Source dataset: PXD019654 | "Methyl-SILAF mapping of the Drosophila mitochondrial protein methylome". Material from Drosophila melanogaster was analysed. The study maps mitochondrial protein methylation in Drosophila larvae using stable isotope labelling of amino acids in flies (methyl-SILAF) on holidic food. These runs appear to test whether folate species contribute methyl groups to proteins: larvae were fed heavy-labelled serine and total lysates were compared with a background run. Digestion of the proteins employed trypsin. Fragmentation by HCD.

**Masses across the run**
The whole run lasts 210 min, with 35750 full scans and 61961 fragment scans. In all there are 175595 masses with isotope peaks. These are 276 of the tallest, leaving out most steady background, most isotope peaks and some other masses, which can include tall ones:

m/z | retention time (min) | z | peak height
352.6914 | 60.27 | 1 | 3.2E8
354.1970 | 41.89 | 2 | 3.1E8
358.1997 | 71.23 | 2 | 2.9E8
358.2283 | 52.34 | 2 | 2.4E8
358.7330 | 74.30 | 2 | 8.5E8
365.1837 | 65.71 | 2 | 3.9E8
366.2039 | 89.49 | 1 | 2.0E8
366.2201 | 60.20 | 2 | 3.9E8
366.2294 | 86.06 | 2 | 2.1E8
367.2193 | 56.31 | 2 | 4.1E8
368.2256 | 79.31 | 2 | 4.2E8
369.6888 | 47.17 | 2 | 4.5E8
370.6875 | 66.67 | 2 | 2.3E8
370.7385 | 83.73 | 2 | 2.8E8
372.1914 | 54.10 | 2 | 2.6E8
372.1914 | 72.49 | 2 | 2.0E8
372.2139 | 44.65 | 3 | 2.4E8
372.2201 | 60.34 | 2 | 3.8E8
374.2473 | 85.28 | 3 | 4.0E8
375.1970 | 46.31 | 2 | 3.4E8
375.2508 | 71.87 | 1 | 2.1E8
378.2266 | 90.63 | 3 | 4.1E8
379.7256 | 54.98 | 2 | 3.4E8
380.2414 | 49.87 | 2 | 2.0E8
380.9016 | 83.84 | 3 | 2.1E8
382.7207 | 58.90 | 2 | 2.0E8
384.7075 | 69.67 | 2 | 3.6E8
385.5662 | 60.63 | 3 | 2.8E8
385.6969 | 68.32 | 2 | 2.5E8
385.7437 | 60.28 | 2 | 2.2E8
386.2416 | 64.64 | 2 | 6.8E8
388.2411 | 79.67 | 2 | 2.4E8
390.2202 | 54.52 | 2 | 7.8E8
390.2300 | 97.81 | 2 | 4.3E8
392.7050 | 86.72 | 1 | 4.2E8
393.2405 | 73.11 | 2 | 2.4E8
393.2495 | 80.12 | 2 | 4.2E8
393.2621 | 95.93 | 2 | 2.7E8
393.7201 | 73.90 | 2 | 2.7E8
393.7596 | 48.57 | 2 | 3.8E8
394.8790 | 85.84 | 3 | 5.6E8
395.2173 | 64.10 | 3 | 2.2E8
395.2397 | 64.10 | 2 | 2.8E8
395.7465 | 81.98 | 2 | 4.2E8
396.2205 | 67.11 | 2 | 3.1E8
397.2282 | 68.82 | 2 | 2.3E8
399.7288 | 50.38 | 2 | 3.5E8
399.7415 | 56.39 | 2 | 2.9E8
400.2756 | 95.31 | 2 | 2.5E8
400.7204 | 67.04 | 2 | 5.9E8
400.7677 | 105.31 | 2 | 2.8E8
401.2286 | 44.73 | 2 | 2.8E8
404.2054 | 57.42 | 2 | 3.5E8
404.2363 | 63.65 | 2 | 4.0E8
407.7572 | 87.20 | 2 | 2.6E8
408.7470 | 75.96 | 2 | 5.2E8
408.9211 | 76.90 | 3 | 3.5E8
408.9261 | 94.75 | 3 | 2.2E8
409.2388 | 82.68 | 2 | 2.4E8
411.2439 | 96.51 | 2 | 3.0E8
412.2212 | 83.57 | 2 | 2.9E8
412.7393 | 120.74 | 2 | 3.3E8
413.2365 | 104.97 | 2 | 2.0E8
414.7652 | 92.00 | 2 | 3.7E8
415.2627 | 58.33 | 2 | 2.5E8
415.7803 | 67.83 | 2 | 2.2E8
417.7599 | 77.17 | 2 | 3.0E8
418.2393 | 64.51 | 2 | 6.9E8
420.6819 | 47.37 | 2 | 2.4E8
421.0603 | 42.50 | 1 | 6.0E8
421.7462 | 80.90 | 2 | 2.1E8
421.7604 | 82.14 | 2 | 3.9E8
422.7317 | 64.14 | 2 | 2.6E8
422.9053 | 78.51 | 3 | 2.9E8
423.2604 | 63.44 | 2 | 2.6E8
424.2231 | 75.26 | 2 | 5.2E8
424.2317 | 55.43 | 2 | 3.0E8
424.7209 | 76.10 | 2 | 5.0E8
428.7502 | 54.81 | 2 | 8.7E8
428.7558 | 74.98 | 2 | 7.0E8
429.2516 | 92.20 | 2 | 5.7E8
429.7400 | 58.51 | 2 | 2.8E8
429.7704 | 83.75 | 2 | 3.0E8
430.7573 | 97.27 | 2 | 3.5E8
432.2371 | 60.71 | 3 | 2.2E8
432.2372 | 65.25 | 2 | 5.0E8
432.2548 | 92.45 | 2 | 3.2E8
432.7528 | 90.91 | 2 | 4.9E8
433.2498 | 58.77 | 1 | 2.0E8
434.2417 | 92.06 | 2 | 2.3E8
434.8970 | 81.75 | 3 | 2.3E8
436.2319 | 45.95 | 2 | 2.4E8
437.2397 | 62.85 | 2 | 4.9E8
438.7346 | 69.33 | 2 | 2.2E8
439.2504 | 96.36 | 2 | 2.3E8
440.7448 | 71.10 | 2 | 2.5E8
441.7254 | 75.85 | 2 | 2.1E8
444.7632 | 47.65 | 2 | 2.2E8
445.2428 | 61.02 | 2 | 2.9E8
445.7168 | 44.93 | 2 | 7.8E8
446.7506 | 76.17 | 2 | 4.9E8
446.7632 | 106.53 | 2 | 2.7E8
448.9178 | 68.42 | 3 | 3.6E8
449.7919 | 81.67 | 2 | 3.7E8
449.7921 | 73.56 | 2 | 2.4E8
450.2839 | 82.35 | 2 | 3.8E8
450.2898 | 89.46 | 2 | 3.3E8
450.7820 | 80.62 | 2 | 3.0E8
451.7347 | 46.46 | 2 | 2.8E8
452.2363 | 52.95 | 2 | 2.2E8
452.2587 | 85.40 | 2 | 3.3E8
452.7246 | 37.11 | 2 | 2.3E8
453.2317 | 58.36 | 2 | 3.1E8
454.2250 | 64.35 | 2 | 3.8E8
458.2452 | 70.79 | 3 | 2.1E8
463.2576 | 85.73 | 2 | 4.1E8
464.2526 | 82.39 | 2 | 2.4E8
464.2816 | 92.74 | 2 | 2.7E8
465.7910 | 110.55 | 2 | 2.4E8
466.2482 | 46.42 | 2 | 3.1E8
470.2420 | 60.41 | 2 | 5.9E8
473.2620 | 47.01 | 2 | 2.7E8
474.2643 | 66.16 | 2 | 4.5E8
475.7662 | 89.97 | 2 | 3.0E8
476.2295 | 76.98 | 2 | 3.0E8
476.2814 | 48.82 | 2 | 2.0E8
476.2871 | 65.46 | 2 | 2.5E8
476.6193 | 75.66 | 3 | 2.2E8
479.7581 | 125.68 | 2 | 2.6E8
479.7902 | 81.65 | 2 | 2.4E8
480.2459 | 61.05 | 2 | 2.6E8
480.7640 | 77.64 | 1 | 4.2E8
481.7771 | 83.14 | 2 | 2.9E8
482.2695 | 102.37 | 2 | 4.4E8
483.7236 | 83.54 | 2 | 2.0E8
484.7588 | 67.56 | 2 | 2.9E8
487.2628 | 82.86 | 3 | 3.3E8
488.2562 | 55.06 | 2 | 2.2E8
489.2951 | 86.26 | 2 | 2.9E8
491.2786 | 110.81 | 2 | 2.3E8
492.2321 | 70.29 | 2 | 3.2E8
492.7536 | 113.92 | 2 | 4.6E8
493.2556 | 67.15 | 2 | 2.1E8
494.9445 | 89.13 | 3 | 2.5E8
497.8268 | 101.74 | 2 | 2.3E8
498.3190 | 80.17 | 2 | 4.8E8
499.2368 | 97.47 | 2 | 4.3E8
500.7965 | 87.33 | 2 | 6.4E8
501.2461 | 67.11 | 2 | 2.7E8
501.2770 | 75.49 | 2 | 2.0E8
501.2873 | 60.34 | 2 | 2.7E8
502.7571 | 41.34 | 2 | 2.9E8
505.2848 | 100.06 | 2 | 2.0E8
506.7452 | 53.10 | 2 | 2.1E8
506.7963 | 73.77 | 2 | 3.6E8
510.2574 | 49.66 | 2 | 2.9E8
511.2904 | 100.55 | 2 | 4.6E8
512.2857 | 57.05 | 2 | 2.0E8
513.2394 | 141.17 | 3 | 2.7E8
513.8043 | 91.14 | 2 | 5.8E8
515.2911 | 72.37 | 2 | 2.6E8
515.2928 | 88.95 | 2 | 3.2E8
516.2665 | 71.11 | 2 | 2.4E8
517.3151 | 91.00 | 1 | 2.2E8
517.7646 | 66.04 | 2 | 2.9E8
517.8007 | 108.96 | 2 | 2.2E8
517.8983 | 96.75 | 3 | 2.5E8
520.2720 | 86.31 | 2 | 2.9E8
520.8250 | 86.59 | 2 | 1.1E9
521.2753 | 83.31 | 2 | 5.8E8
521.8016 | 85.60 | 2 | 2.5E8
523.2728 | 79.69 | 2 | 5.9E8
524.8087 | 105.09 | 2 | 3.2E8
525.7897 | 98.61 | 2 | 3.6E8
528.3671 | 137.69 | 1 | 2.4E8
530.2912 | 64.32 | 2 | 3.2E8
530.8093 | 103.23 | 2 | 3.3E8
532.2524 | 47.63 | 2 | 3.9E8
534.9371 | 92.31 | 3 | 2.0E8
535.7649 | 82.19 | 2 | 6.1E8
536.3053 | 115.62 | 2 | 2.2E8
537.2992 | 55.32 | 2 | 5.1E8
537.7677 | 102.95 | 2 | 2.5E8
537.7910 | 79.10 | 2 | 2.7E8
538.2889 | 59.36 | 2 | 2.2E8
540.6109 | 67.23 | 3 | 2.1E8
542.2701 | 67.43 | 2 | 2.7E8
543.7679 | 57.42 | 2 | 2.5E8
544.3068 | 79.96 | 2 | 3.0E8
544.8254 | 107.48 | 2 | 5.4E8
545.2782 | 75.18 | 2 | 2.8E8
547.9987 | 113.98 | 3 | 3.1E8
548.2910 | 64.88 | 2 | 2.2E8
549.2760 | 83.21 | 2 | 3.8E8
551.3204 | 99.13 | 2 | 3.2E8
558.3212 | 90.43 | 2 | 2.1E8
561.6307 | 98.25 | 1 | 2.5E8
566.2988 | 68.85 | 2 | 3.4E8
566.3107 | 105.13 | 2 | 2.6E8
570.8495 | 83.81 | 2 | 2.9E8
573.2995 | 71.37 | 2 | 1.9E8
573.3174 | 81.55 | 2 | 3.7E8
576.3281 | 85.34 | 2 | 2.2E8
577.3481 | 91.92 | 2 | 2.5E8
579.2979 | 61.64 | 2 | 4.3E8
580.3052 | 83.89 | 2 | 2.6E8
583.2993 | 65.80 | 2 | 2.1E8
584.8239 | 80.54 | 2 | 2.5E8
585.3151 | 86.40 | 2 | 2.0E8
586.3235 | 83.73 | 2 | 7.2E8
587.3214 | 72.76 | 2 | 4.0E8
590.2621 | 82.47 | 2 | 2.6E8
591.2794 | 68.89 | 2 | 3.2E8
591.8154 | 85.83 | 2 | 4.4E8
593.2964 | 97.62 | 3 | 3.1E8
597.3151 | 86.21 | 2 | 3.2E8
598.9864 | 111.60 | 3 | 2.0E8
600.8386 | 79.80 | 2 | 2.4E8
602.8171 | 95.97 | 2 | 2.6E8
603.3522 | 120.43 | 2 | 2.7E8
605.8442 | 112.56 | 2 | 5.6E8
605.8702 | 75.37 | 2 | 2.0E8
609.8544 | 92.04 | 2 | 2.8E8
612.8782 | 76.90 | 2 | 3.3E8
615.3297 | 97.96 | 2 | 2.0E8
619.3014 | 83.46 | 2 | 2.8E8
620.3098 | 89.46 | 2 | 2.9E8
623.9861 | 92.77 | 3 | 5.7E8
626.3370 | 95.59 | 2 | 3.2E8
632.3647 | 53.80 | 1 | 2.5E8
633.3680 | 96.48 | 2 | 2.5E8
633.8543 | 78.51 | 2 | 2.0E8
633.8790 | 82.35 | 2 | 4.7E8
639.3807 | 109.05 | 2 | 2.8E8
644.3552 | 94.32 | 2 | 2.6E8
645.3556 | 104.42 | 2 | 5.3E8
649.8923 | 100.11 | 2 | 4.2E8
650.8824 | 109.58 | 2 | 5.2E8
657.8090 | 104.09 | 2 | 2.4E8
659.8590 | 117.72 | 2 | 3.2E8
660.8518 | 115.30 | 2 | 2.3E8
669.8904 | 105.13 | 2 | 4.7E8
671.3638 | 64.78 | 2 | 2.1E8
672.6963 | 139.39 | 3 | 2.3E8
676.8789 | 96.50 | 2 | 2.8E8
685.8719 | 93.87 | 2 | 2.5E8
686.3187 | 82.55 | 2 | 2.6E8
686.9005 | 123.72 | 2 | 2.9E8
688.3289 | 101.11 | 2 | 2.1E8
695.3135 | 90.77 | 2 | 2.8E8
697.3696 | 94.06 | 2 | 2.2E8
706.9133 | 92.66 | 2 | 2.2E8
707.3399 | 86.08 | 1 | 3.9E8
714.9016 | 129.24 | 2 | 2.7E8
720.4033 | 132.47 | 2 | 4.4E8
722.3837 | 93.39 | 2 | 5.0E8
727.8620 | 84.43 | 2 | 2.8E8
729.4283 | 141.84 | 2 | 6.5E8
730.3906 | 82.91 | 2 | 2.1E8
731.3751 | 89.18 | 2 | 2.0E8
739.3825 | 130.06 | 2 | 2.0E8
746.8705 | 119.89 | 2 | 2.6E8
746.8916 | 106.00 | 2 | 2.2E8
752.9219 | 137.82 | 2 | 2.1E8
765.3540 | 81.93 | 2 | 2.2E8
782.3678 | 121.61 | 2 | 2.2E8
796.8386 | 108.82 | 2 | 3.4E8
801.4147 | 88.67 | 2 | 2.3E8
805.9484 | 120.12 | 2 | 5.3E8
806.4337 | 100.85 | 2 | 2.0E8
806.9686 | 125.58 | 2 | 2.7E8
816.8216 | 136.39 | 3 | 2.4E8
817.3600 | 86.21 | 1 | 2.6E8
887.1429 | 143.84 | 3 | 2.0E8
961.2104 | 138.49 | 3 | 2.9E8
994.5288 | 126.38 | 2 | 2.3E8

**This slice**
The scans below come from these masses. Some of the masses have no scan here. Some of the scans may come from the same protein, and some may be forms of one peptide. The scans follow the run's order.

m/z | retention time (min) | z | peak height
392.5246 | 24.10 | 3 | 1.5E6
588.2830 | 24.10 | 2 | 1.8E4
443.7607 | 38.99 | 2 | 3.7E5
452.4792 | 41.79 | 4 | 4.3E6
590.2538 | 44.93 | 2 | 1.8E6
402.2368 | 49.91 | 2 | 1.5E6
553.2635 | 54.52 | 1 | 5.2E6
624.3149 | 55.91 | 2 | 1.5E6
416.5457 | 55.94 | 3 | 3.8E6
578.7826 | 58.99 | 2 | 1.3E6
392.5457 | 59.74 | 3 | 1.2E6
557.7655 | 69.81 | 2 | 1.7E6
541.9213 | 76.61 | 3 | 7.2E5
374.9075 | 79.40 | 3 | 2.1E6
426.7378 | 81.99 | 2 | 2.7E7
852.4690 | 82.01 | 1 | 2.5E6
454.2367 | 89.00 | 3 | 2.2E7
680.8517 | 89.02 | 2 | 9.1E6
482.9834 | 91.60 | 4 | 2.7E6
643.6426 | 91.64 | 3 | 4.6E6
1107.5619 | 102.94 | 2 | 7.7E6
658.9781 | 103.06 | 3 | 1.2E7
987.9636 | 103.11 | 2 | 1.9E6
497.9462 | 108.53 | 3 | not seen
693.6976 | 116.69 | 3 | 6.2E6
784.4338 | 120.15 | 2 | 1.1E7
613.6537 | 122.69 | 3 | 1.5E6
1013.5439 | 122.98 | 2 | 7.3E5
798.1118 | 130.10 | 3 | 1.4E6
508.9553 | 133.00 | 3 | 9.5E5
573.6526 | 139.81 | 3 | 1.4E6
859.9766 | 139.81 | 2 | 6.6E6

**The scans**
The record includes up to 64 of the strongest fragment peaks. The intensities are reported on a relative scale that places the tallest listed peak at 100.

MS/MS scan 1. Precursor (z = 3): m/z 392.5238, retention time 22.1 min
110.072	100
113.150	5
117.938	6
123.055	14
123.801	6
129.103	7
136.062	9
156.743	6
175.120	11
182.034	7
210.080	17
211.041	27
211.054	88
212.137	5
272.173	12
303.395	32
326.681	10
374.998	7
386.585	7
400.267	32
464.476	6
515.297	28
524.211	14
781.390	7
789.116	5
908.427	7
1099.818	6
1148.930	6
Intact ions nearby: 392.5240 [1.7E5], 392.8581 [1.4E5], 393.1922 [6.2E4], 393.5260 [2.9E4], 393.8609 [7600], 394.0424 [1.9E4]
Ranked matches: {"HQEEHDKPR": "confident"}
From: Levy, isoform A (levy, Q9W1N3)
Ion assignments: 175.120 (y1), 272.173 (y2), 400.267 (y3), 515.297 (y4), 326.681 (y5^2+), 781.390 (y6), 524.211 (b4), 110.072 (Imm-H)

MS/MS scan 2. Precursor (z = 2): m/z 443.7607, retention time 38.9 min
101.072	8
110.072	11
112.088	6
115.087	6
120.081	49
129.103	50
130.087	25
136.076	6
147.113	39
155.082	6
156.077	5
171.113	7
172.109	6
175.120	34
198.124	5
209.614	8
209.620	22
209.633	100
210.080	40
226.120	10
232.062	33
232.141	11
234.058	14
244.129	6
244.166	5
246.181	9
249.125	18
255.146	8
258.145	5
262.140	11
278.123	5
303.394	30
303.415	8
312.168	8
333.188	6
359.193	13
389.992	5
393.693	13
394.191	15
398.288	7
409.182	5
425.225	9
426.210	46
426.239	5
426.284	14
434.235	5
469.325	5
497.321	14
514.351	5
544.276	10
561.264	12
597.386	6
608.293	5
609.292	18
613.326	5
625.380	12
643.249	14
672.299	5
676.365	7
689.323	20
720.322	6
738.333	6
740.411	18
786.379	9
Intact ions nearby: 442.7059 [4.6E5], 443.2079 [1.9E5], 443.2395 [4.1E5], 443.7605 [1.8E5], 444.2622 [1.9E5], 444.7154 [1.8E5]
Ranked matches: {"RGVLAQDK": "likely"}
From: RH09889p (CG3862, A9UND2), if the peptide is right
Ion assignments: 147.113 (y1), 262.140 (y2), 426.284 (b4), 497.321 (b5), 625.380 (b6), 740.411 (b7), 129.103 (y1-H2O), 130.087 (y1-NH3), 244.129 (y2-H2O), 398.288 (a4), 469.325 (a5), 597.386 (a6), 101.072 (Imm-Q), 112.088 (Imm-R-NH3)

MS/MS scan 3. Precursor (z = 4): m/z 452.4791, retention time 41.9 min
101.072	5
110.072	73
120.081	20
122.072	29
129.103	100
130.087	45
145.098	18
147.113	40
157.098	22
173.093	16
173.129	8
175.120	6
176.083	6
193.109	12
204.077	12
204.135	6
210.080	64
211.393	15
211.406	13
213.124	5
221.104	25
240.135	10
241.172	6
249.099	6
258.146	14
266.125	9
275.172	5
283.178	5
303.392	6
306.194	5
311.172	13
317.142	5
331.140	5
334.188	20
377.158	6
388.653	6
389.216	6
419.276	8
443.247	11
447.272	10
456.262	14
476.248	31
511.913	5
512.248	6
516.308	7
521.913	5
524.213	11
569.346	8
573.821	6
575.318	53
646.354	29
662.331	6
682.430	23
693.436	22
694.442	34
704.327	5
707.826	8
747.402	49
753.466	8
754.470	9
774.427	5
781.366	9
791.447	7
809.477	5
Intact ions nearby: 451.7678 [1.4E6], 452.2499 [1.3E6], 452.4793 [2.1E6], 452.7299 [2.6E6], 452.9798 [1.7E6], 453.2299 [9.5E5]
Ranked matches: {"HQEEHDKPRQEFVK": "confident"}
From: Levy, isoform A (levy, Q9W1N3)
Ion assignments: 147.113 (y1), 516.308 (y8^2+), 573.821 (y9^2+), 266.125 (b2), 524.213 (b4), 331.140 (b5^2+), 388.653 (b6^2+), 707.826 (b11^2+), 781.366 (b12^2+), 129.103 (y1-H2O), 130.087 (y1-NH3), 443.247 (y7-H2O^2+), 249.099 (b2-NH3), 377.158 (b3-H2O), 101.072 (Imm-Q), 110.072 (Imm-H), 120.081 (Imm-F)

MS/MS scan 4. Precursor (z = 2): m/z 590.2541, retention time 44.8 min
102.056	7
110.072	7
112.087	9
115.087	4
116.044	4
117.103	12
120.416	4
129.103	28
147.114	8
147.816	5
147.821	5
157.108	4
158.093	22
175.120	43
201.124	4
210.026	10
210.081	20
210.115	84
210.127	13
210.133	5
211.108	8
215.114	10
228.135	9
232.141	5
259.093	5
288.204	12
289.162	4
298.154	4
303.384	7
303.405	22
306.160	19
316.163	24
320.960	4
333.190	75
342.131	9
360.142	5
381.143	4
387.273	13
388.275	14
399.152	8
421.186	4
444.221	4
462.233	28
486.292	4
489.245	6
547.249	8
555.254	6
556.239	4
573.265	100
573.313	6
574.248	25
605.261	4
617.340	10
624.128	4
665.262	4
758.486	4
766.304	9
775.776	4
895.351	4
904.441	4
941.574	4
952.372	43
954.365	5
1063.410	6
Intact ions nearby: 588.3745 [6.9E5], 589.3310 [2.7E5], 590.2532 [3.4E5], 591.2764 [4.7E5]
Ranked matches: {"VQGETDEDMR": "confident"}
From: RH09889p (CG3862, A9UND2)
Ion assignments: 175.120 (y1), 306.160 (y2), 421.186 (y3), 665.262 (y5), 766.304 (y6), 895.351 (y7), 952.372 (y8), 228.135 (b2), 157.108 (y1-H2O), 158.093 (y1-NH3), 1063.410 (y9-NH3), 210.127 (b2-H2O), 211.108 (b2-NH3), 102.056 (Imm-E), 112.087 (Imm-R-NH3)

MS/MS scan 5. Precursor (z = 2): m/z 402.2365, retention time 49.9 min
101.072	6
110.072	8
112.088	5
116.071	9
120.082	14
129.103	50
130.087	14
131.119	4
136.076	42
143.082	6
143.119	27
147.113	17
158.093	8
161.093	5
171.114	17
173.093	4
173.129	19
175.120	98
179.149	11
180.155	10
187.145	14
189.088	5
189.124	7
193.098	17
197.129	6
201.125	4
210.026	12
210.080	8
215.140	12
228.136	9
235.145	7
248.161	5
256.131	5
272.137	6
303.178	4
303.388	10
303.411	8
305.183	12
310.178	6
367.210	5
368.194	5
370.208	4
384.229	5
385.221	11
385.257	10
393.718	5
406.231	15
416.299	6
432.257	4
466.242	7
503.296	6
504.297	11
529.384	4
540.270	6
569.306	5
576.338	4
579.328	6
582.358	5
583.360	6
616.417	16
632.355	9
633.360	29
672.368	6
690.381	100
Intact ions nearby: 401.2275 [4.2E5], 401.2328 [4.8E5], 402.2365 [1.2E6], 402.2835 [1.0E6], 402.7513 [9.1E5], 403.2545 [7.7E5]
Ranked matches: {"IGGGITGTK": "confident"}
From: Protein lethal(3)malignant blood neoplasm 1 (l(3)mbn, P52302)
Ion assignments: 147.113 (y1), 248.161 (y2), 305.183 (y3), 406.231 (y4), 576.338 (y6), 633.360 (y7), 690.381 (y8), 171.114 (b2), 228.136 (b3), 129.103 (y1-H2O), 130.087 (y1-NH3), 672.368 (y8-H2O), 143.119 (a2)

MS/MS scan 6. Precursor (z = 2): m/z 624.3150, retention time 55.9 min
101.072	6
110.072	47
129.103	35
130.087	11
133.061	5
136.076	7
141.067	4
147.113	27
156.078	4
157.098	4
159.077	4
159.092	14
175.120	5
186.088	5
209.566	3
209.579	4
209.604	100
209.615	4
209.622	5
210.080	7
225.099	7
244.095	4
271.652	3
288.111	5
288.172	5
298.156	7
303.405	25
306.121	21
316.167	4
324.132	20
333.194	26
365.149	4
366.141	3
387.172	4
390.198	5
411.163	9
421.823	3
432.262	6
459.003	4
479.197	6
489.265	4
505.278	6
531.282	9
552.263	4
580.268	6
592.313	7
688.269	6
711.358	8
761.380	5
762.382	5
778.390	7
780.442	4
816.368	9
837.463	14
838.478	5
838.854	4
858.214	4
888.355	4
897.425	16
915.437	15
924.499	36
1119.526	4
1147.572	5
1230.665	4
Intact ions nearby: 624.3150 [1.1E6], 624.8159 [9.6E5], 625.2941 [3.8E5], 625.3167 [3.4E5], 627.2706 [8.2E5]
Ranked matches: {"GEHSGGYKVWK": "confident"}
From: Levy, isoform A (levy, Q9W1N3)
Ion assignments: 147.113 (y1), 333.194 (y2), 432.262 (y3), 780.442 (y6), 837.463 (y7), 924.499 (y8), 531.282 (y9^2+), 324.132 (b3), 411.163 (b4), 688.269 (b7), 816.368 (b8), 915.437 (b9), 129.103 (y1-H2O), 130.087 (y1-NH3), 316.167 (y2-NH3), 306.121 (b3-H2O), 897.425 (b9-H2O), 159.077 (a2), 225.099 (internal HS), 365.149 (internal SGGY), 110.072 (Imm-H), 136.076 (Imm-Y), 159.092 (Imm-W)

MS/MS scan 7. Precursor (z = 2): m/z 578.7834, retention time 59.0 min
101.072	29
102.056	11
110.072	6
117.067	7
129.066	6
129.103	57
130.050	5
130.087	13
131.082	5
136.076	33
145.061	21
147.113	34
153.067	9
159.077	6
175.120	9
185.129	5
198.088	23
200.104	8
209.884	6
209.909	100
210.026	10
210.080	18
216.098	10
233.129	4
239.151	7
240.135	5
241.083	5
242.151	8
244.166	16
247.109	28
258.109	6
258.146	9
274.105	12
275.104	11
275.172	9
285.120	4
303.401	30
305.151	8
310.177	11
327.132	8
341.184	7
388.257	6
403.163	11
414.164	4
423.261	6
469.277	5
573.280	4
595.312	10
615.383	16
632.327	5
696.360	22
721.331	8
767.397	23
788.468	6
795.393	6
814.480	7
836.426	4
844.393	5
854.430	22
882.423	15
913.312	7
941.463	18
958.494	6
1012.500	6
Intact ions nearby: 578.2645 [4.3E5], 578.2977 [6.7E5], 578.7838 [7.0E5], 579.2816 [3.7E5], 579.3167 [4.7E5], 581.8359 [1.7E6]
Ranked matches: {"GSASSATGDLYK": "confident"}
From: Protein lethal(3)malignant blood neoplasm 1 (l(3)mbn, P52302)
Ion assignments: 147.113 (y1), 310.177 (y2), 423.261 (y3), 595.312 (y5), 696.360 (y6), 767.397 (y7), 854.430 (y8), 941.463 (y9), 1012.500 (y10), 145.061 (b2), 216.098 (b3), 129.103 (y1-H2O), 130.087 (y1-NH3), 836.426 (y8-H2O), 198.088 (b3-H2O), 285.120 (b4-H2O), 117.067 (a2), 136.076 (Imm-Y)
Looks chimeric with: SGESYEDLQK (2+), giving 274.105 (b3), 275.172 (y2), 388.257 (y3), 632.327 (y5), 795.393 (y6), 882.423 (y7)

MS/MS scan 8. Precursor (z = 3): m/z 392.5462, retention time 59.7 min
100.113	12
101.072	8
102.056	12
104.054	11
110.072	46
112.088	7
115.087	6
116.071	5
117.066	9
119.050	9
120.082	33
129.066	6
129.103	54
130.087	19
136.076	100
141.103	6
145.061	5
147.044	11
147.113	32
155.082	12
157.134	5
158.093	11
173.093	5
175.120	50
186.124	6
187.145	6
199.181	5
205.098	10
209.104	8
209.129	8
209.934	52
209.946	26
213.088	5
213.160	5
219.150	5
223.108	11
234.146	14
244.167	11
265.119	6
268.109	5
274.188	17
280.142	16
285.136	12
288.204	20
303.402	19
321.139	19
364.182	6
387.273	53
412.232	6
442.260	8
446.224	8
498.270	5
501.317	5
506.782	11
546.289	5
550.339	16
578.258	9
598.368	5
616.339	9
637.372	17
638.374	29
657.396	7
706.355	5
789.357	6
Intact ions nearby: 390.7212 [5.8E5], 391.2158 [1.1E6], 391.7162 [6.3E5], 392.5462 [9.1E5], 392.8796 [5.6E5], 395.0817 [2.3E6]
Ranked matches: {"YEREPNVLR": "confident"}
From: Ribonuclease Z, mitochondrial (RNaseZ, Q8MKW7)
Ion assignments: 175.120 (y1), 288.204 (y2), 387.273 (y3), 501.317 (y4), 598.368 (y5), 442.260 (y7^2+), 506.782 (y8^2+), 578.258 (b4), 789.357 (b6), 158.093 (y1-NH3), 498.270 (y8-NH3^2+), 265.119 (a2), 102.056 (Imm-E), 112.088 (Imm-R-NH3), 136.076 (Imm-Y)

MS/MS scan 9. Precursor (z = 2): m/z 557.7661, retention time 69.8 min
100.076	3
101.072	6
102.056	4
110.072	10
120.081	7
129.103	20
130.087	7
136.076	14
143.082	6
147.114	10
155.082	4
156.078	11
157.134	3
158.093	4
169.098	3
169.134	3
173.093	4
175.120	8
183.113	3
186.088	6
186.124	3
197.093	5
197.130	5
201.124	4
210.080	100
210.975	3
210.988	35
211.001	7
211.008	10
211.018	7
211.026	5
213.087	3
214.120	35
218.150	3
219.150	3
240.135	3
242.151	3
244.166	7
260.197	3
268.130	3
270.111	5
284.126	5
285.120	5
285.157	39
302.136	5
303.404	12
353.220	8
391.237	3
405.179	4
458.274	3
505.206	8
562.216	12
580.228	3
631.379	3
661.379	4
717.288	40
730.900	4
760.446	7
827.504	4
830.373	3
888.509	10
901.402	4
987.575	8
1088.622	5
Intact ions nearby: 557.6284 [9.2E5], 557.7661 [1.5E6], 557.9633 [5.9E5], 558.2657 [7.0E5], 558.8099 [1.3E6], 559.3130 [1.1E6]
Ranked matches: {"VNALPDGYEH": "confident"}
From: Levy, isoform A (levy, Q9W1N3)
Ion assignments: 156.078 (y1), 285.120 (y2), 505.206 (y4), 717.288 (y6), 830.373 (y7), 901.402 (y8), 214.120 (b2), 285.157 (b3), 197.093 (b2-NH3), 268.130 (b3-NH3), 186.124 (a2), 270.111 (internal PDG), 562.216 (internal PDGYE), 102.056 (Imm-E), 110.072 (Imm-H), 136.076 (Imm-Y)

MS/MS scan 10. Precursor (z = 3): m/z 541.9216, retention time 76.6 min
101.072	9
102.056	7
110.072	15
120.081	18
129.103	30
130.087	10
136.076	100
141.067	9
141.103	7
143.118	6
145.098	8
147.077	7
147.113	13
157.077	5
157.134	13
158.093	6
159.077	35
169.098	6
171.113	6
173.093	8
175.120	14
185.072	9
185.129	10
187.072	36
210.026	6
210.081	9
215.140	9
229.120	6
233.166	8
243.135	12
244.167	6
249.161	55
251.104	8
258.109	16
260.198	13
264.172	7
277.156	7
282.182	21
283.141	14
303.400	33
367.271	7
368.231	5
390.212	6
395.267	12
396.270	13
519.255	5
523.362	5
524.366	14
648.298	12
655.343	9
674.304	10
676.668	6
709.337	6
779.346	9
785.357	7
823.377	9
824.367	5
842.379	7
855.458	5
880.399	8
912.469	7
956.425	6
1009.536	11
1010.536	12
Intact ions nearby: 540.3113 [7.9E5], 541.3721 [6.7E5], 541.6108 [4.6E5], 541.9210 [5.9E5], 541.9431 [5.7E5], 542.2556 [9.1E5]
Ranked matches: {"YILDYNGHEETGGR": "confident"}
From: Protein lethal(3)malignant blood neoplasm 1 (l(3)mbn, P52302)
Ion assignments: 175.120 (y1), 390.212 (y4), 519.255 (y5), 648.298 (y6), 785.357 (y7), 842.379 (y8), 956.425 (y9), 674.304 (y12^2+), 277.156 (b2), 158.093 (y1-NH3), 824.367 (y8-H2O), 249.161 (a2), 102.056 (Imm-E), 110.072 (Imm-H), 136.076 (Imm-Y)

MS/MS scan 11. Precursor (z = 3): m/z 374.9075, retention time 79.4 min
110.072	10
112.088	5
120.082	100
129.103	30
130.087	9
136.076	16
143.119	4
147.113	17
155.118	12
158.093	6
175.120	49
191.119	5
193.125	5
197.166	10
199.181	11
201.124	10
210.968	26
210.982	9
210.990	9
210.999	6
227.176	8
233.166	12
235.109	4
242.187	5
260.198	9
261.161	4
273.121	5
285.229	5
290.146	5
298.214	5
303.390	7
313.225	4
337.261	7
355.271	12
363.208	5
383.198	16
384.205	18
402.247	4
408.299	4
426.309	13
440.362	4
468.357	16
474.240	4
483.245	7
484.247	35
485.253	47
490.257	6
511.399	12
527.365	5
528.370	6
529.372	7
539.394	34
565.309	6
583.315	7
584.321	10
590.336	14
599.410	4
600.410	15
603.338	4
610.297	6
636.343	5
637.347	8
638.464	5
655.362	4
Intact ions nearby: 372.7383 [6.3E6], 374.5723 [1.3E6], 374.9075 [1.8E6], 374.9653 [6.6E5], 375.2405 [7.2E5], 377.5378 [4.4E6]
Ranked matches: none found

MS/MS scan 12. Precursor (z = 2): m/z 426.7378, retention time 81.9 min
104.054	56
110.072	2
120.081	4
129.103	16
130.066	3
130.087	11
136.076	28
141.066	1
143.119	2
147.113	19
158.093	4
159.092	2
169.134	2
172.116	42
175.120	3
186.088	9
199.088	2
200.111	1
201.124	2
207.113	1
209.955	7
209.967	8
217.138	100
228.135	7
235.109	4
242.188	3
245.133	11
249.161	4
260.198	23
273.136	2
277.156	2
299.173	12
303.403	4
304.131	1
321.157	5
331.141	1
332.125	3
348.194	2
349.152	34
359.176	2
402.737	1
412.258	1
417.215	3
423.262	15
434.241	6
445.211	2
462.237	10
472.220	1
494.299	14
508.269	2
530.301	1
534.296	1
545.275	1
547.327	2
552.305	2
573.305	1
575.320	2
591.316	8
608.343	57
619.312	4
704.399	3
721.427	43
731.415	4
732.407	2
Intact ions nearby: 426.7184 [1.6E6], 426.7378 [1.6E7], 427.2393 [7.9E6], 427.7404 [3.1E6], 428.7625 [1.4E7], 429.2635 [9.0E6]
Ranked matches: {"MLNAYLK": "confident"}
From: Levy, isoform A (levy, Q9W1N3)
Ion assignments: 147.113 (y1), 260.198 (y2), 423.262 (y3), 494.299 (y4), 608.343 (y5), 721.427 (y6), 245.133 (b2), 359.176 (b3), 129.103 (y1-H2O), 130.087 (y1-NH3), 242.188 (y2-H2O), 591.316 (y5-NH3), 704.399 (y6-NH3), 217.138 (a2), 158.093 (internal NA-CO), 186.088 (internal NA), 207.113 (internal AY-CO), 228.135 (internal LN), 235.109 (internal AY), 249.161 (internal YL-CO), 277.156 (internal YL), 299.173 (internal LNA), 348.194 (internal AYL), 349.152 (internal NAY), 462.237 (internal LNAY), 104.054 (Imm-M), 136.076 (Imm-Y)

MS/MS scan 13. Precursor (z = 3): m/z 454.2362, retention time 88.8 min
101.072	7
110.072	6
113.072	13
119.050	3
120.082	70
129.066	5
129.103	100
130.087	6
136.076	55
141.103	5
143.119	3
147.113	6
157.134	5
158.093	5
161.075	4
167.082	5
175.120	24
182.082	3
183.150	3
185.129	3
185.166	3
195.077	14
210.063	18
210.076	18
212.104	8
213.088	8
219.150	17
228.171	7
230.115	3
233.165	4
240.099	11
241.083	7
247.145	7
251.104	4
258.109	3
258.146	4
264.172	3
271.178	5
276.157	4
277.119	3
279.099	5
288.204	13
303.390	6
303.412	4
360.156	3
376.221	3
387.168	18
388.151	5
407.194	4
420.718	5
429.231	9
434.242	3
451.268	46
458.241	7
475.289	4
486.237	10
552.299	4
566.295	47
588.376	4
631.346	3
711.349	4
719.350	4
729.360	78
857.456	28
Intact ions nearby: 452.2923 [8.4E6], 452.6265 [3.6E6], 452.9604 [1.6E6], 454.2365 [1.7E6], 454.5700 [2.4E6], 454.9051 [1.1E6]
Ranked matches: {"QEFVKYDYLR": "confident"}
From: Levy, isoform A (levy, Q9W1N3)
Ion assignments: 175.120 (y1), 288.204 (y2), 451.268 (y3), 566.295 (y4), 729.360 (y5), 857.456 (y6), 429.231 (y6^2+), 552.299 (y8^2+), 258.109 (b2), 158.093 (y1-NH3), 271.178 (y2-NH3), 434.242 (y3-NH3), 711.349 (y5-H2O), 420.718 (y6-NH3^2+), 240.099 (b2-H2O), 241.083 (b2-NH3), 387.168 (b3-H2O), 388.151 (b3-NH3), 486.237 (b4-H2O), 101.072 (a1), 230.115 (a2), 219.150 (internal FV-CO), 228.171 (internal VK), 247.145 (internal FV), 251.104 (internal YD-CO), 277.119 (internal EF), 279.099 (internal YD), 407.194 (internal KYD), 120.082 (Imm-F), 136.076 (Imm-Y)

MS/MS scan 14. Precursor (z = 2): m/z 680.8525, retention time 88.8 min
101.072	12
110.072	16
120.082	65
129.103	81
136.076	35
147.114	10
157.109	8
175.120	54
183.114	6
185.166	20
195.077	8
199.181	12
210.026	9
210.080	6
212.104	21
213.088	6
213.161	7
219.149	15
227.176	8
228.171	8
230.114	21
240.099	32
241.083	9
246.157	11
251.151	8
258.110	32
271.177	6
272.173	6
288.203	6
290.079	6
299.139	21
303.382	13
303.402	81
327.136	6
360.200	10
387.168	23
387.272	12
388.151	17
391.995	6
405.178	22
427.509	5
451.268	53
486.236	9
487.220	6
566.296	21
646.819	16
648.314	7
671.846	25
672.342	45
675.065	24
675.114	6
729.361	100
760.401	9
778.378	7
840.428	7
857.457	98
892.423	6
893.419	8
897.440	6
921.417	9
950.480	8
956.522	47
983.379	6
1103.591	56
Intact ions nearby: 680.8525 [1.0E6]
The same neutral mass as scan 13, in a different charge state and at about the same time. The peaks in common include scan 13's b2, y1, y2, y3, y4, y5 and y6.
Ranked matches: {"QEFVKYDYLR": "confident"}
From: Levy, isoform A (levy, Q9W1N3)
Ion assignments: 175.120 (y1), 288.203 (y2), 451.268 (y3), 566.296 (y4), 729.361 (y5), 857.457 (y6), 956.522 (y7), 1103.591 (y8), 258.110 (b2), 405.178 (b3), 157.109 (y1-H2O), 271.177 (y2-NH3), 840.428 (y6-NH3), 240.099 (b2-H2O), 241.083 (b2-NH3), 387.168 (b3-H2O), 388.151 (b3-NH3), 486.236 (b4-H2O), 487.220 (b4-NH3), 778.378 (b6-NH3), 892.423 (b7-H2O), 101.072 (a1), 230.114 (a2), 671.846 (precursor-H2O^2+), 672.342 (precursor-NH3^2+), 228.171 (internal VK), 120.082 (Imm-F), 136.076 (Imm-Y)

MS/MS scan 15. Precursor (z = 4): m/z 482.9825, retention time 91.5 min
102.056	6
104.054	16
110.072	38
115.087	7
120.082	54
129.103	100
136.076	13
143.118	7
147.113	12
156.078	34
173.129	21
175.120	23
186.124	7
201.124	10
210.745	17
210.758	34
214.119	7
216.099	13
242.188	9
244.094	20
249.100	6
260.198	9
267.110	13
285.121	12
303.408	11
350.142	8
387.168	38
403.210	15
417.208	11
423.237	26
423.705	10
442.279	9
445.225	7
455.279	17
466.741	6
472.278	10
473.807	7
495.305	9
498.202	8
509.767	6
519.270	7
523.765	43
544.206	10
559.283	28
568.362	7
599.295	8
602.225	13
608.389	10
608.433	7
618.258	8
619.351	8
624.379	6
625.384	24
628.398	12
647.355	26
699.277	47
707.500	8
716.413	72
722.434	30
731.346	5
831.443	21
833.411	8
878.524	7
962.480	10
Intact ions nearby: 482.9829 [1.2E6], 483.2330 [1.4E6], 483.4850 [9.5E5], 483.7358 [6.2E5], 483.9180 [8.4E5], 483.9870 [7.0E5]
Ranked matches: {"SLFHNPHVNALPD(-18.01)GYEH": "likely", "SLFHNPHVNALPDGYE(-18.01)H": "unlikely"}
From: Levy, isoform A (levy, Q9W1N3)
Ion assignments under the best match: 156.078 (y1), 285.121 (y2), 602.225 (y5), 699.277 (y6), 350.142 (y6^2+), 201.124 (b2), 599.295 (b5), 833.411 (b7), 417.208 (b7^2+), 466.741 (b8^2+), 523.765 (b9^2+), 559.283 (b10^2+), 267.110 (y2-H2O), 173.129 (a2), 519.270 (internal PHVNA), 544.206 (internal PD(-18.01)GYE), 102.056 (Imm-E), 110.072 (Imm-H), 120.082 (Imm-F), 136.076 (Imm-Y)

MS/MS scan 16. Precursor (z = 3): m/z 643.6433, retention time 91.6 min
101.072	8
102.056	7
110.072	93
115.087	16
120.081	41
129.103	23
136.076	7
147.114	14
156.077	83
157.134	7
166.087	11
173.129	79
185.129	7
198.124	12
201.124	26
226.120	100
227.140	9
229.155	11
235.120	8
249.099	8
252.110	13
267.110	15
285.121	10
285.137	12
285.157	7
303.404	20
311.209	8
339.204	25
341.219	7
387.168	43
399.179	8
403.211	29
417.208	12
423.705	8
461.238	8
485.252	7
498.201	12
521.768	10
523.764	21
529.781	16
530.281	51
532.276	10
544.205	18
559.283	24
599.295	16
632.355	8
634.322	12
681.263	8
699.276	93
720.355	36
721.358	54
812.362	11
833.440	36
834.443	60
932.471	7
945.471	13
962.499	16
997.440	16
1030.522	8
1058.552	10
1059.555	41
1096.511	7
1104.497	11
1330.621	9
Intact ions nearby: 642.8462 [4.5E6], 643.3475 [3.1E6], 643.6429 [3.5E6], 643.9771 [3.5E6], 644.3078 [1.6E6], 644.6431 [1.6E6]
Ranked matches: {"SLFHNPHVNALPD(-18.01)GYEH": "likely", "SLFHNPHVNALPDGYE(-18.01)H": "unlikely"}
From: Levy, isoform A (levy, Q9W1N3)
Ion assignments under the best match: 156.077 (y1), 285.121 (y2), 699.276 (y6), 812.362 (y7), 997.440 (y9), 1096.511 (y10), 1330.621 (y12), 201.124 (b2), 485.252 (b4), 599.295 (b5), 417.208 (b7^2+), 932.471 (b8), 523.764 (b9^2+), 559.283 (b10^2+), 267.110 (y2-H2O), 681.263 (y6-H2O), 173.129 (a2), 157.134 (internal AL-CO), 185.129 (internal AL), 235.120 (internal PH), 252.110 (internal HN), 285.137 (internal FH), 285.157 (internal VNA), 399.179 (internal FHN), 544.205 (internal PD(-18.01)GYE), 632.355 (internal PHVNAL), 102.056 (Imm-E), 110.072 (Imm-H), 120.081 (Imm-F), 136.076 (Imm-Y)

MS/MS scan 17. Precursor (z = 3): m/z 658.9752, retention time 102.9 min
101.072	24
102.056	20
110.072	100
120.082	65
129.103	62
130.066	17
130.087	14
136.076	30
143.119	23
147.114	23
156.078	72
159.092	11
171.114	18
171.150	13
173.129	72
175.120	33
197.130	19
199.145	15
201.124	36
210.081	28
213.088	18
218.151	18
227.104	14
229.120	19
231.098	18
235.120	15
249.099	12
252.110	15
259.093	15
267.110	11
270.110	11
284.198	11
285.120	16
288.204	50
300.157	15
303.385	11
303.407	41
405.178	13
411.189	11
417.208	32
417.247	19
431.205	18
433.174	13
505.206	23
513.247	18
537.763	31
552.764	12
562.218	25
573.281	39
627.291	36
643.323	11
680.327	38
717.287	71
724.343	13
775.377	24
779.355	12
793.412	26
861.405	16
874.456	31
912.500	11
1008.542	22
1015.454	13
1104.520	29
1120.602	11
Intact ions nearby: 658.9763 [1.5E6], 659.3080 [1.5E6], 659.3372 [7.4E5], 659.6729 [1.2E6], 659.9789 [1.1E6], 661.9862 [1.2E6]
Against scan 9, the neutral mass is about 860.39 Da heavier. Shared peaks include scan 9's y1, y2, y4 and y6.
Ranked matches: {"(+27.99)-SLFHNPHVNALPDGYEH": "probable"}
From: Levy, isoform A (levy, Q9W1N3)
Ion assignments: 156.078 (y1), 285.120 (y2), 505.206 (y4), 717.287 (y6), 1015.454 (y9), 229.120 (b2), 513.247 (b4), 627.291 (b5), 724.343 (b6), 861.405 (b7), 431.205 (b7^2+), 537.763 (b9^2+), 573.281 (b10^2+), 267.110 (y2-H2O), 201.124 (a2), 270.110 (internal PDG), 433.174 (internal PDGY), 562.218 (internal PDGYE), 102.056 (Imm-E), 110.072 (Imm-H), 120.082 (Imm-F), 136.076 (Imm-Y)

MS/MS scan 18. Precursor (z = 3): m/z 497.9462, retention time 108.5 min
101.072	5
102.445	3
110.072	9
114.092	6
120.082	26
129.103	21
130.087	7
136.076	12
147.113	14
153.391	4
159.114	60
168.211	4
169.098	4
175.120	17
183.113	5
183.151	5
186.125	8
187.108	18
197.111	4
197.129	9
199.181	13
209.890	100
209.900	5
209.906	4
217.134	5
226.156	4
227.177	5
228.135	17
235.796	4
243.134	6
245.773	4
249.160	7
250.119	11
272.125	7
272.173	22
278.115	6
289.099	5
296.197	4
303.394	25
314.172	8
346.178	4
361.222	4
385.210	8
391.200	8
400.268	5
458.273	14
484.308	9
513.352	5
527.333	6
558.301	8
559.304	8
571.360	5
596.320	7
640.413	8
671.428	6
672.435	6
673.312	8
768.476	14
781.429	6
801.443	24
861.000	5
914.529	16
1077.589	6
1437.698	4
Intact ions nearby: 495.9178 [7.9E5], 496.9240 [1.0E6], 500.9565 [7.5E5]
Ranked matches: {"SVINYIC(+57.02)QLKPR selected as M+1": "confident"}
From: Ribonuclease Z, mitochondrial (RNaseZ, Q8MKW7)
Ion assignments: 175.120 (y1), 272.173 (y2), 400.268 (y3), 513.352 (y4), 801.443 (y6), 914.529 (y7), 1077.589 (y8), 596.320 (y9^2+), 187.108 (b2), 169.098 (b2-H2O), 159.114 (a2), 391.200 (internal INY), 101.072 (Imm-Q), 136.076 (Imm-Y)

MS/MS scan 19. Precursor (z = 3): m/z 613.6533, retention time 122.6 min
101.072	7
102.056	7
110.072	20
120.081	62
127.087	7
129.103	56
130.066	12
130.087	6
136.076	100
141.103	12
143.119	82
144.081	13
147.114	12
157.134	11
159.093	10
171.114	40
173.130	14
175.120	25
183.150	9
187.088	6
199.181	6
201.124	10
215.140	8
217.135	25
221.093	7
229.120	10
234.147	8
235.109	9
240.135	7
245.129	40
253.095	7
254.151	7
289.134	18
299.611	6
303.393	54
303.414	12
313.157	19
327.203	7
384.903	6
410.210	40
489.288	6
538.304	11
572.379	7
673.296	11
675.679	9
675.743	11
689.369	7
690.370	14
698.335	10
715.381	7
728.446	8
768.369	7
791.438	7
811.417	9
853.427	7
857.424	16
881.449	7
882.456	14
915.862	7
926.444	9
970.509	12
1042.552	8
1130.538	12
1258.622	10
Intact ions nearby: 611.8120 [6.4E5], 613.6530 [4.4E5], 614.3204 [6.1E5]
Ranked matches: {"VAYGVDHTIALC(+57.02)KPFF selected as M+1": "probable"}
From: RH09889p (CG3862, A9UND2)
Ion assignments: 313.157 (y2), 410.210 (y3), 538.304 (y4), 698.335 (y5), 811.417 (y6), 882.456 (y7), 171.114 (b2), 143.119 (a2), 110.072 (Imm-H), 120.081 (Imm-F), 136.076 (Imm-Y)

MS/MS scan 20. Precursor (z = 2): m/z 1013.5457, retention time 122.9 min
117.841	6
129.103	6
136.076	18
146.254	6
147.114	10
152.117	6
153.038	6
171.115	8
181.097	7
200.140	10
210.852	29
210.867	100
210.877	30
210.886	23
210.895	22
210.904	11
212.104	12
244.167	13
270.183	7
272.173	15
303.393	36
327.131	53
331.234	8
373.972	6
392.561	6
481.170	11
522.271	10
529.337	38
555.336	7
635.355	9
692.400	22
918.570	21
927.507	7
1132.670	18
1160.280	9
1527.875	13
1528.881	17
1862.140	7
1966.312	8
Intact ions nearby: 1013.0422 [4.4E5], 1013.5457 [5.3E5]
Ranked matches: {"GNPNDPANLDVIIYPTAIK selected as M+1": "probable"}
From: RH09889p (CG3862, A9UND2)
Ion assignments: 147.114 (y1), 331.234 (y3), 529.337 (y5), 692.400 (y6), 918.570 (y8), 1132.670 (y10), 1527.875 (y14), 927.507 (y17^2+), 129.103 (y1-H2O), 481.170 (b5-NH3), 327.131 (internal PND), 136.076 (Imm-Y), 1528.881 (y14 isotope)

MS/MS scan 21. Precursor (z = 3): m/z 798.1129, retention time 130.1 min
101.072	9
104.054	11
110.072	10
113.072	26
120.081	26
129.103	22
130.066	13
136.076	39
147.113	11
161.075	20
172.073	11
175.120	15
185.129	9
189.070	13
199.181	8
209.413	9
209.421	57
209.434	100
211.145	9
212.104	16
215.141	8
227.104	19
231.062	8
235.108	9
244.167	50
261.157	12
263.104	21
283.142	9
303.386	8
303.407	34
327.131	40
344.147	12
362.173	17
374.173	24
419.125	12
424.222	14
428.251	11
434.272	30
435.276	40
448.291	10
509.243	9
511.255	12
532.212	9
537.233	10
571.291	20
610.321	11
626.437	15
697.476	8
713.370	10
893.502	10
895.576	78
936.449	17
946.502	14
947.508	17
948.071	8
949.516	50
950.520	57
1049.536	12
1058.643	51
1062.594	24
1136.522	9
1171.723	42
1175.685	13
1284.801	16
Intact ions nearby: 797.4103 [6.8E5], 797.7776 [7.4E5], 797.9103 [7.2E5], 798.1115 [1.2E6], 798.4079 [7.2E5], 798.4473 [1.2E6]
Ranked matches: {"GNPNDPANLDVIIYPTAIKLPR selected as M+1": "possible", "GNPNDPAN(+0.98)LDVIIYPTAIKLPR": "unlikely", "GNPN(+0.98)DPANLDVIIYPTAIKLPR": "unlikely"}
From: RH09889p (CG3862, A9UND2)
Ion assignments under the best match: 175.120 (y1), 626.437 (y5), 697.476 (y6), 895.576 (y8), 448.291 (y8^2+), 1058.643 (y9), 1171.723 (y10), 1284.801 (y11), 172.073 (b2), 283.142 (internal PAN), 327.131 (internal PND), 362.173 (internal YPT), 511.255 (internal PANLD), 610.321 (internal PANLDV), 136.076 (Imm-Y)

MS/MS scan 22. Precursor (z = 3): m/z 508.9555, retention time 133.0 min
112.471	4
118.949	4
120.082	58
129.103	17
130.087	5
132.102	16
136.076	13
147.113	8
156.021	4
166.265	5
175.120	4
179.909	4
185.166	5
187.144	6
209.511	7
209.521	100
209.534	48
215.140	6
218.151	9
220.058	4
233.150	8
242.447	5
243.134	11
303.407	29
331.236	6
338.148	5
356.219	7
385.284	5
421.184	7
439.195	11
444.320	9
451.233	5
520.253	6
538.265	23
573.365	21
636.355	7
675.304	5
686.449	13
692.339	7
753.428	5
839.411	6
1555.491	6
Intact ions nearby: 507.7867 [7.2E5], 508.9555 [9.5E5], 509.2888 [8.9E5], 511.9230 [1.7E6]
Ranked matches: {"ETHAVPGFLELLAK": "confident"}
From: Ribonuclease Z, mitochondrial (RNaseZ, Q8MKW7)
Ion assignments: 147.113 (y1), 218.151 (y2), 331.236 (y3), 444.320 (y4), 573.365 (y5), 686.449 (y6), 439.195 (b4), 538.265 (b5), 692.339 (b7), 839.411 (b8), 129.103 (y1-H2O), 130.087 (y1-NH3), 421.184 (b4-H2O), 520.253 (b5-H2O), 356.219 (internal LEL), 120.082 (Imm-F)

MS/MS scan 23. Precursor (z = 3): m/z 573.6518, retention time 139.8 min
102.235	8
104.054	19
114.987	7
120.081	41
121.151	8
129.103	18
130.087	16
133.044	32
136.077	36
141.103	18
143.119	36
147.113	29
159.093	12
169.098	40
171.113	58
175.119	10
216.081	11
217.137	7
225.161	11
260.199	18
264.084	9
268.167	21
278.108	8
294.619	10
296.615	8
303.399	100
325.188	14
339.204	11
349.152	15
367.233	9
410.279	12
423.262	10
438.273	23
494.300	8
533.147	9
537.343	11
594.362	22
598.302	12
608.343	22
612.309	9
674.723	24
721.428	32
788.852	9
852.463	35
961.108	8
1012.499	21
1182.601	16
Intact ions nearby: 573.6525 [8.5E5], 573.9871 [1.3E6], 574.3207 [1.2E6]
Compared with scan 12, this peptide measures about 866.47 Da heavier. Shared peaks include scan 12's y1, y2, y3, y4, y5 and y6.
Ranked matches: {"VAVPAVGLC(+57.02)MLNAYLK": "confident"}
From: Levy, isoform A (levy, Q9W1N3)
Ion assignments: 147.113 (y1), 260.199 (y2), 423.262 (y3), 494.300 (y4), 608.343 (y5), 721.428 (y6), 852.463 (y7), 1012.499 (y8), 1182.601 (y10), 171.113 (b2), 367.233 (b4), 438.273 (b5), 537.343 (b6), 594.362 (b7), 129.103 (y1-H2O), 130.087 (y1-NH3), 143.119 (a2), 410.279 (a5), 141.103 (internal PA-CO), 169.098 (internal PA), 268.167 (internal AVP), 325.188 (internal PAVG), 339.204 (internal AVPA), 349.152 (internal NAY), 598.302 (internal PAVGLC(+57.02)), 104.054 (Imm-M), 133.044 (Imm-C(cam)), 136.077 (Imm-Y)

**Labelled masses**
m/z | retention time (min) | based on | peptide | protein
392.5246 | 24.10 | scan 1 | HQEEHDKPR | levy
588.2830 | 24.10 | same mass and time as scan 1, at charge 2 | HQEEHDKPR | levy
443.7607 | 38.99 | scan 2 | RGVLAQDK (uncertain) | RH09889p (A9UND2), if the peptide is right
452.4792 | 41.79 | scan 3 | HQEEHDKPRQEFVK | levy
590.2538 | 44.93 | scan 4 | VQGETDEDMR | RH09889p (A9UND2)
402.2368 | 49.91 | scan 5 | IGGGITGTK | l(3)mbn
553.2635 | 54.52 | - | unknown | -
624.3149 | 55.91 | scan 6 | GEHSGGYKVWK | levy
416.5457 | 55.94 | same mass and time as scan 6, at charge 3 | GEHSGGYKVWK | levy
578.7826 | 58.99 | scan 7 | GSASSATGDLYK | l(3)mbn
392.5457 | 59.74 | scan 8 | YEREPNVLR | RNaseZ
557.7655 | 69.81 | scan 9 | VNALPDGYEH | levy
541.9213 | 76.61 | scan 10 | YILDYNGHEETGGR | l(3)mbn
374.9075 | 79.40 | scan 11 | unknown | -
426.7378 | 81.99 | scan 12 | MLNAYLK | levy
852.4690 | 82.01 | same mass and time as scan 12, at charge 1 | MLNAYLK | levy
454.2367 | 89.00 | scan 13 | QEFVKYDYLR | levy
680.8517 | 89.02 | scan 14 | QEFVKYDYLR | levy
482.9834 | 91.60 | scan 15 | SLFHNPHVNALPD(-18.01)GYEH (site uncertain) | levy
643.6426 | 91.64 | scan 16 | SLFHNPHVNALPD(-18.01)GYEH (site uncertain) | levy
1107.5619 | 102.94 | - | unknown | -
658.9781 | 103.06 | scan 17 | (+27.99)-SLFHNPHVNALPDGYEH | levy
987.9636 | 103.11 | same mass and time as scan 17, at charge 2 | (+27.99)-SLFHNPHVNALPDGYEH | levy
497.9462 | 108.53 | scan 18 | SVINYIC(+57.02)QLKPR selected as M+1 | RNaseZ
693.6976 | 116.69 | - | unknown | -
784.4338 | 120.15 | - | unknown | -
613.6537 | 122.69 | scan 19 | VAYGVDHTIALC(+57.02)KPFF selected as M+1 | RH09889p (A9UND2)
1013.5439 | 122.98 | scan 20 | GNPNDPANLDVIIYPTAIK selected as M+1 | RH09889p (A9UND2)
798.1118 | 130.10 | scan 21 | GNPNDPANLDVIIYPTAIKLPR selected as M+1 (uncertain) | RH09889p (A9UND2)
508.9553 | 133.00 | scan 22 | ETHAVPGFLELLAK | RNaseZ
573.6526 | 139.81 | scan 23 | VAVPAVGLC(+57.02)MLNAYLK | levy
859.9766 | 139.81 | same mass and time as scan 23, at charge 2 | VAVPAVGLC(+57.02)MLNAYLK | levy

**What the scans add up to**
- Scans 1, 3, 6, 9, 12, 13, 14, 15, 16, 17 and 23: 8 peptides of Levy, isoform A (levy, Q9W1N3). These scans cover residues 29-39, 45-79 and 93-109 of its 109 residues.
- Scans 4, 19, 20 and 21: 4 peptides of RH09889p (CG3862, A9UND2). These scans cover residues 135-166 and 447-462 of its 462 residues. Scan 2 may belong here too.
- Scans 5, 7 and 10: 3 peptides of Protein lethal(3)malignant blood neoplasm 1 (l(3)mbn, P52302). These scans cover residues 544-552, 565-576 and 579-592 of its 653 residues.
- Scans 8, 18 and 22: 3 peptides of Ribonuclease Z, mitochondrial (RNaseZ, Q8MKW7). These scans cover residues 40-48, 195-206 and 426-439 of its 766 residues.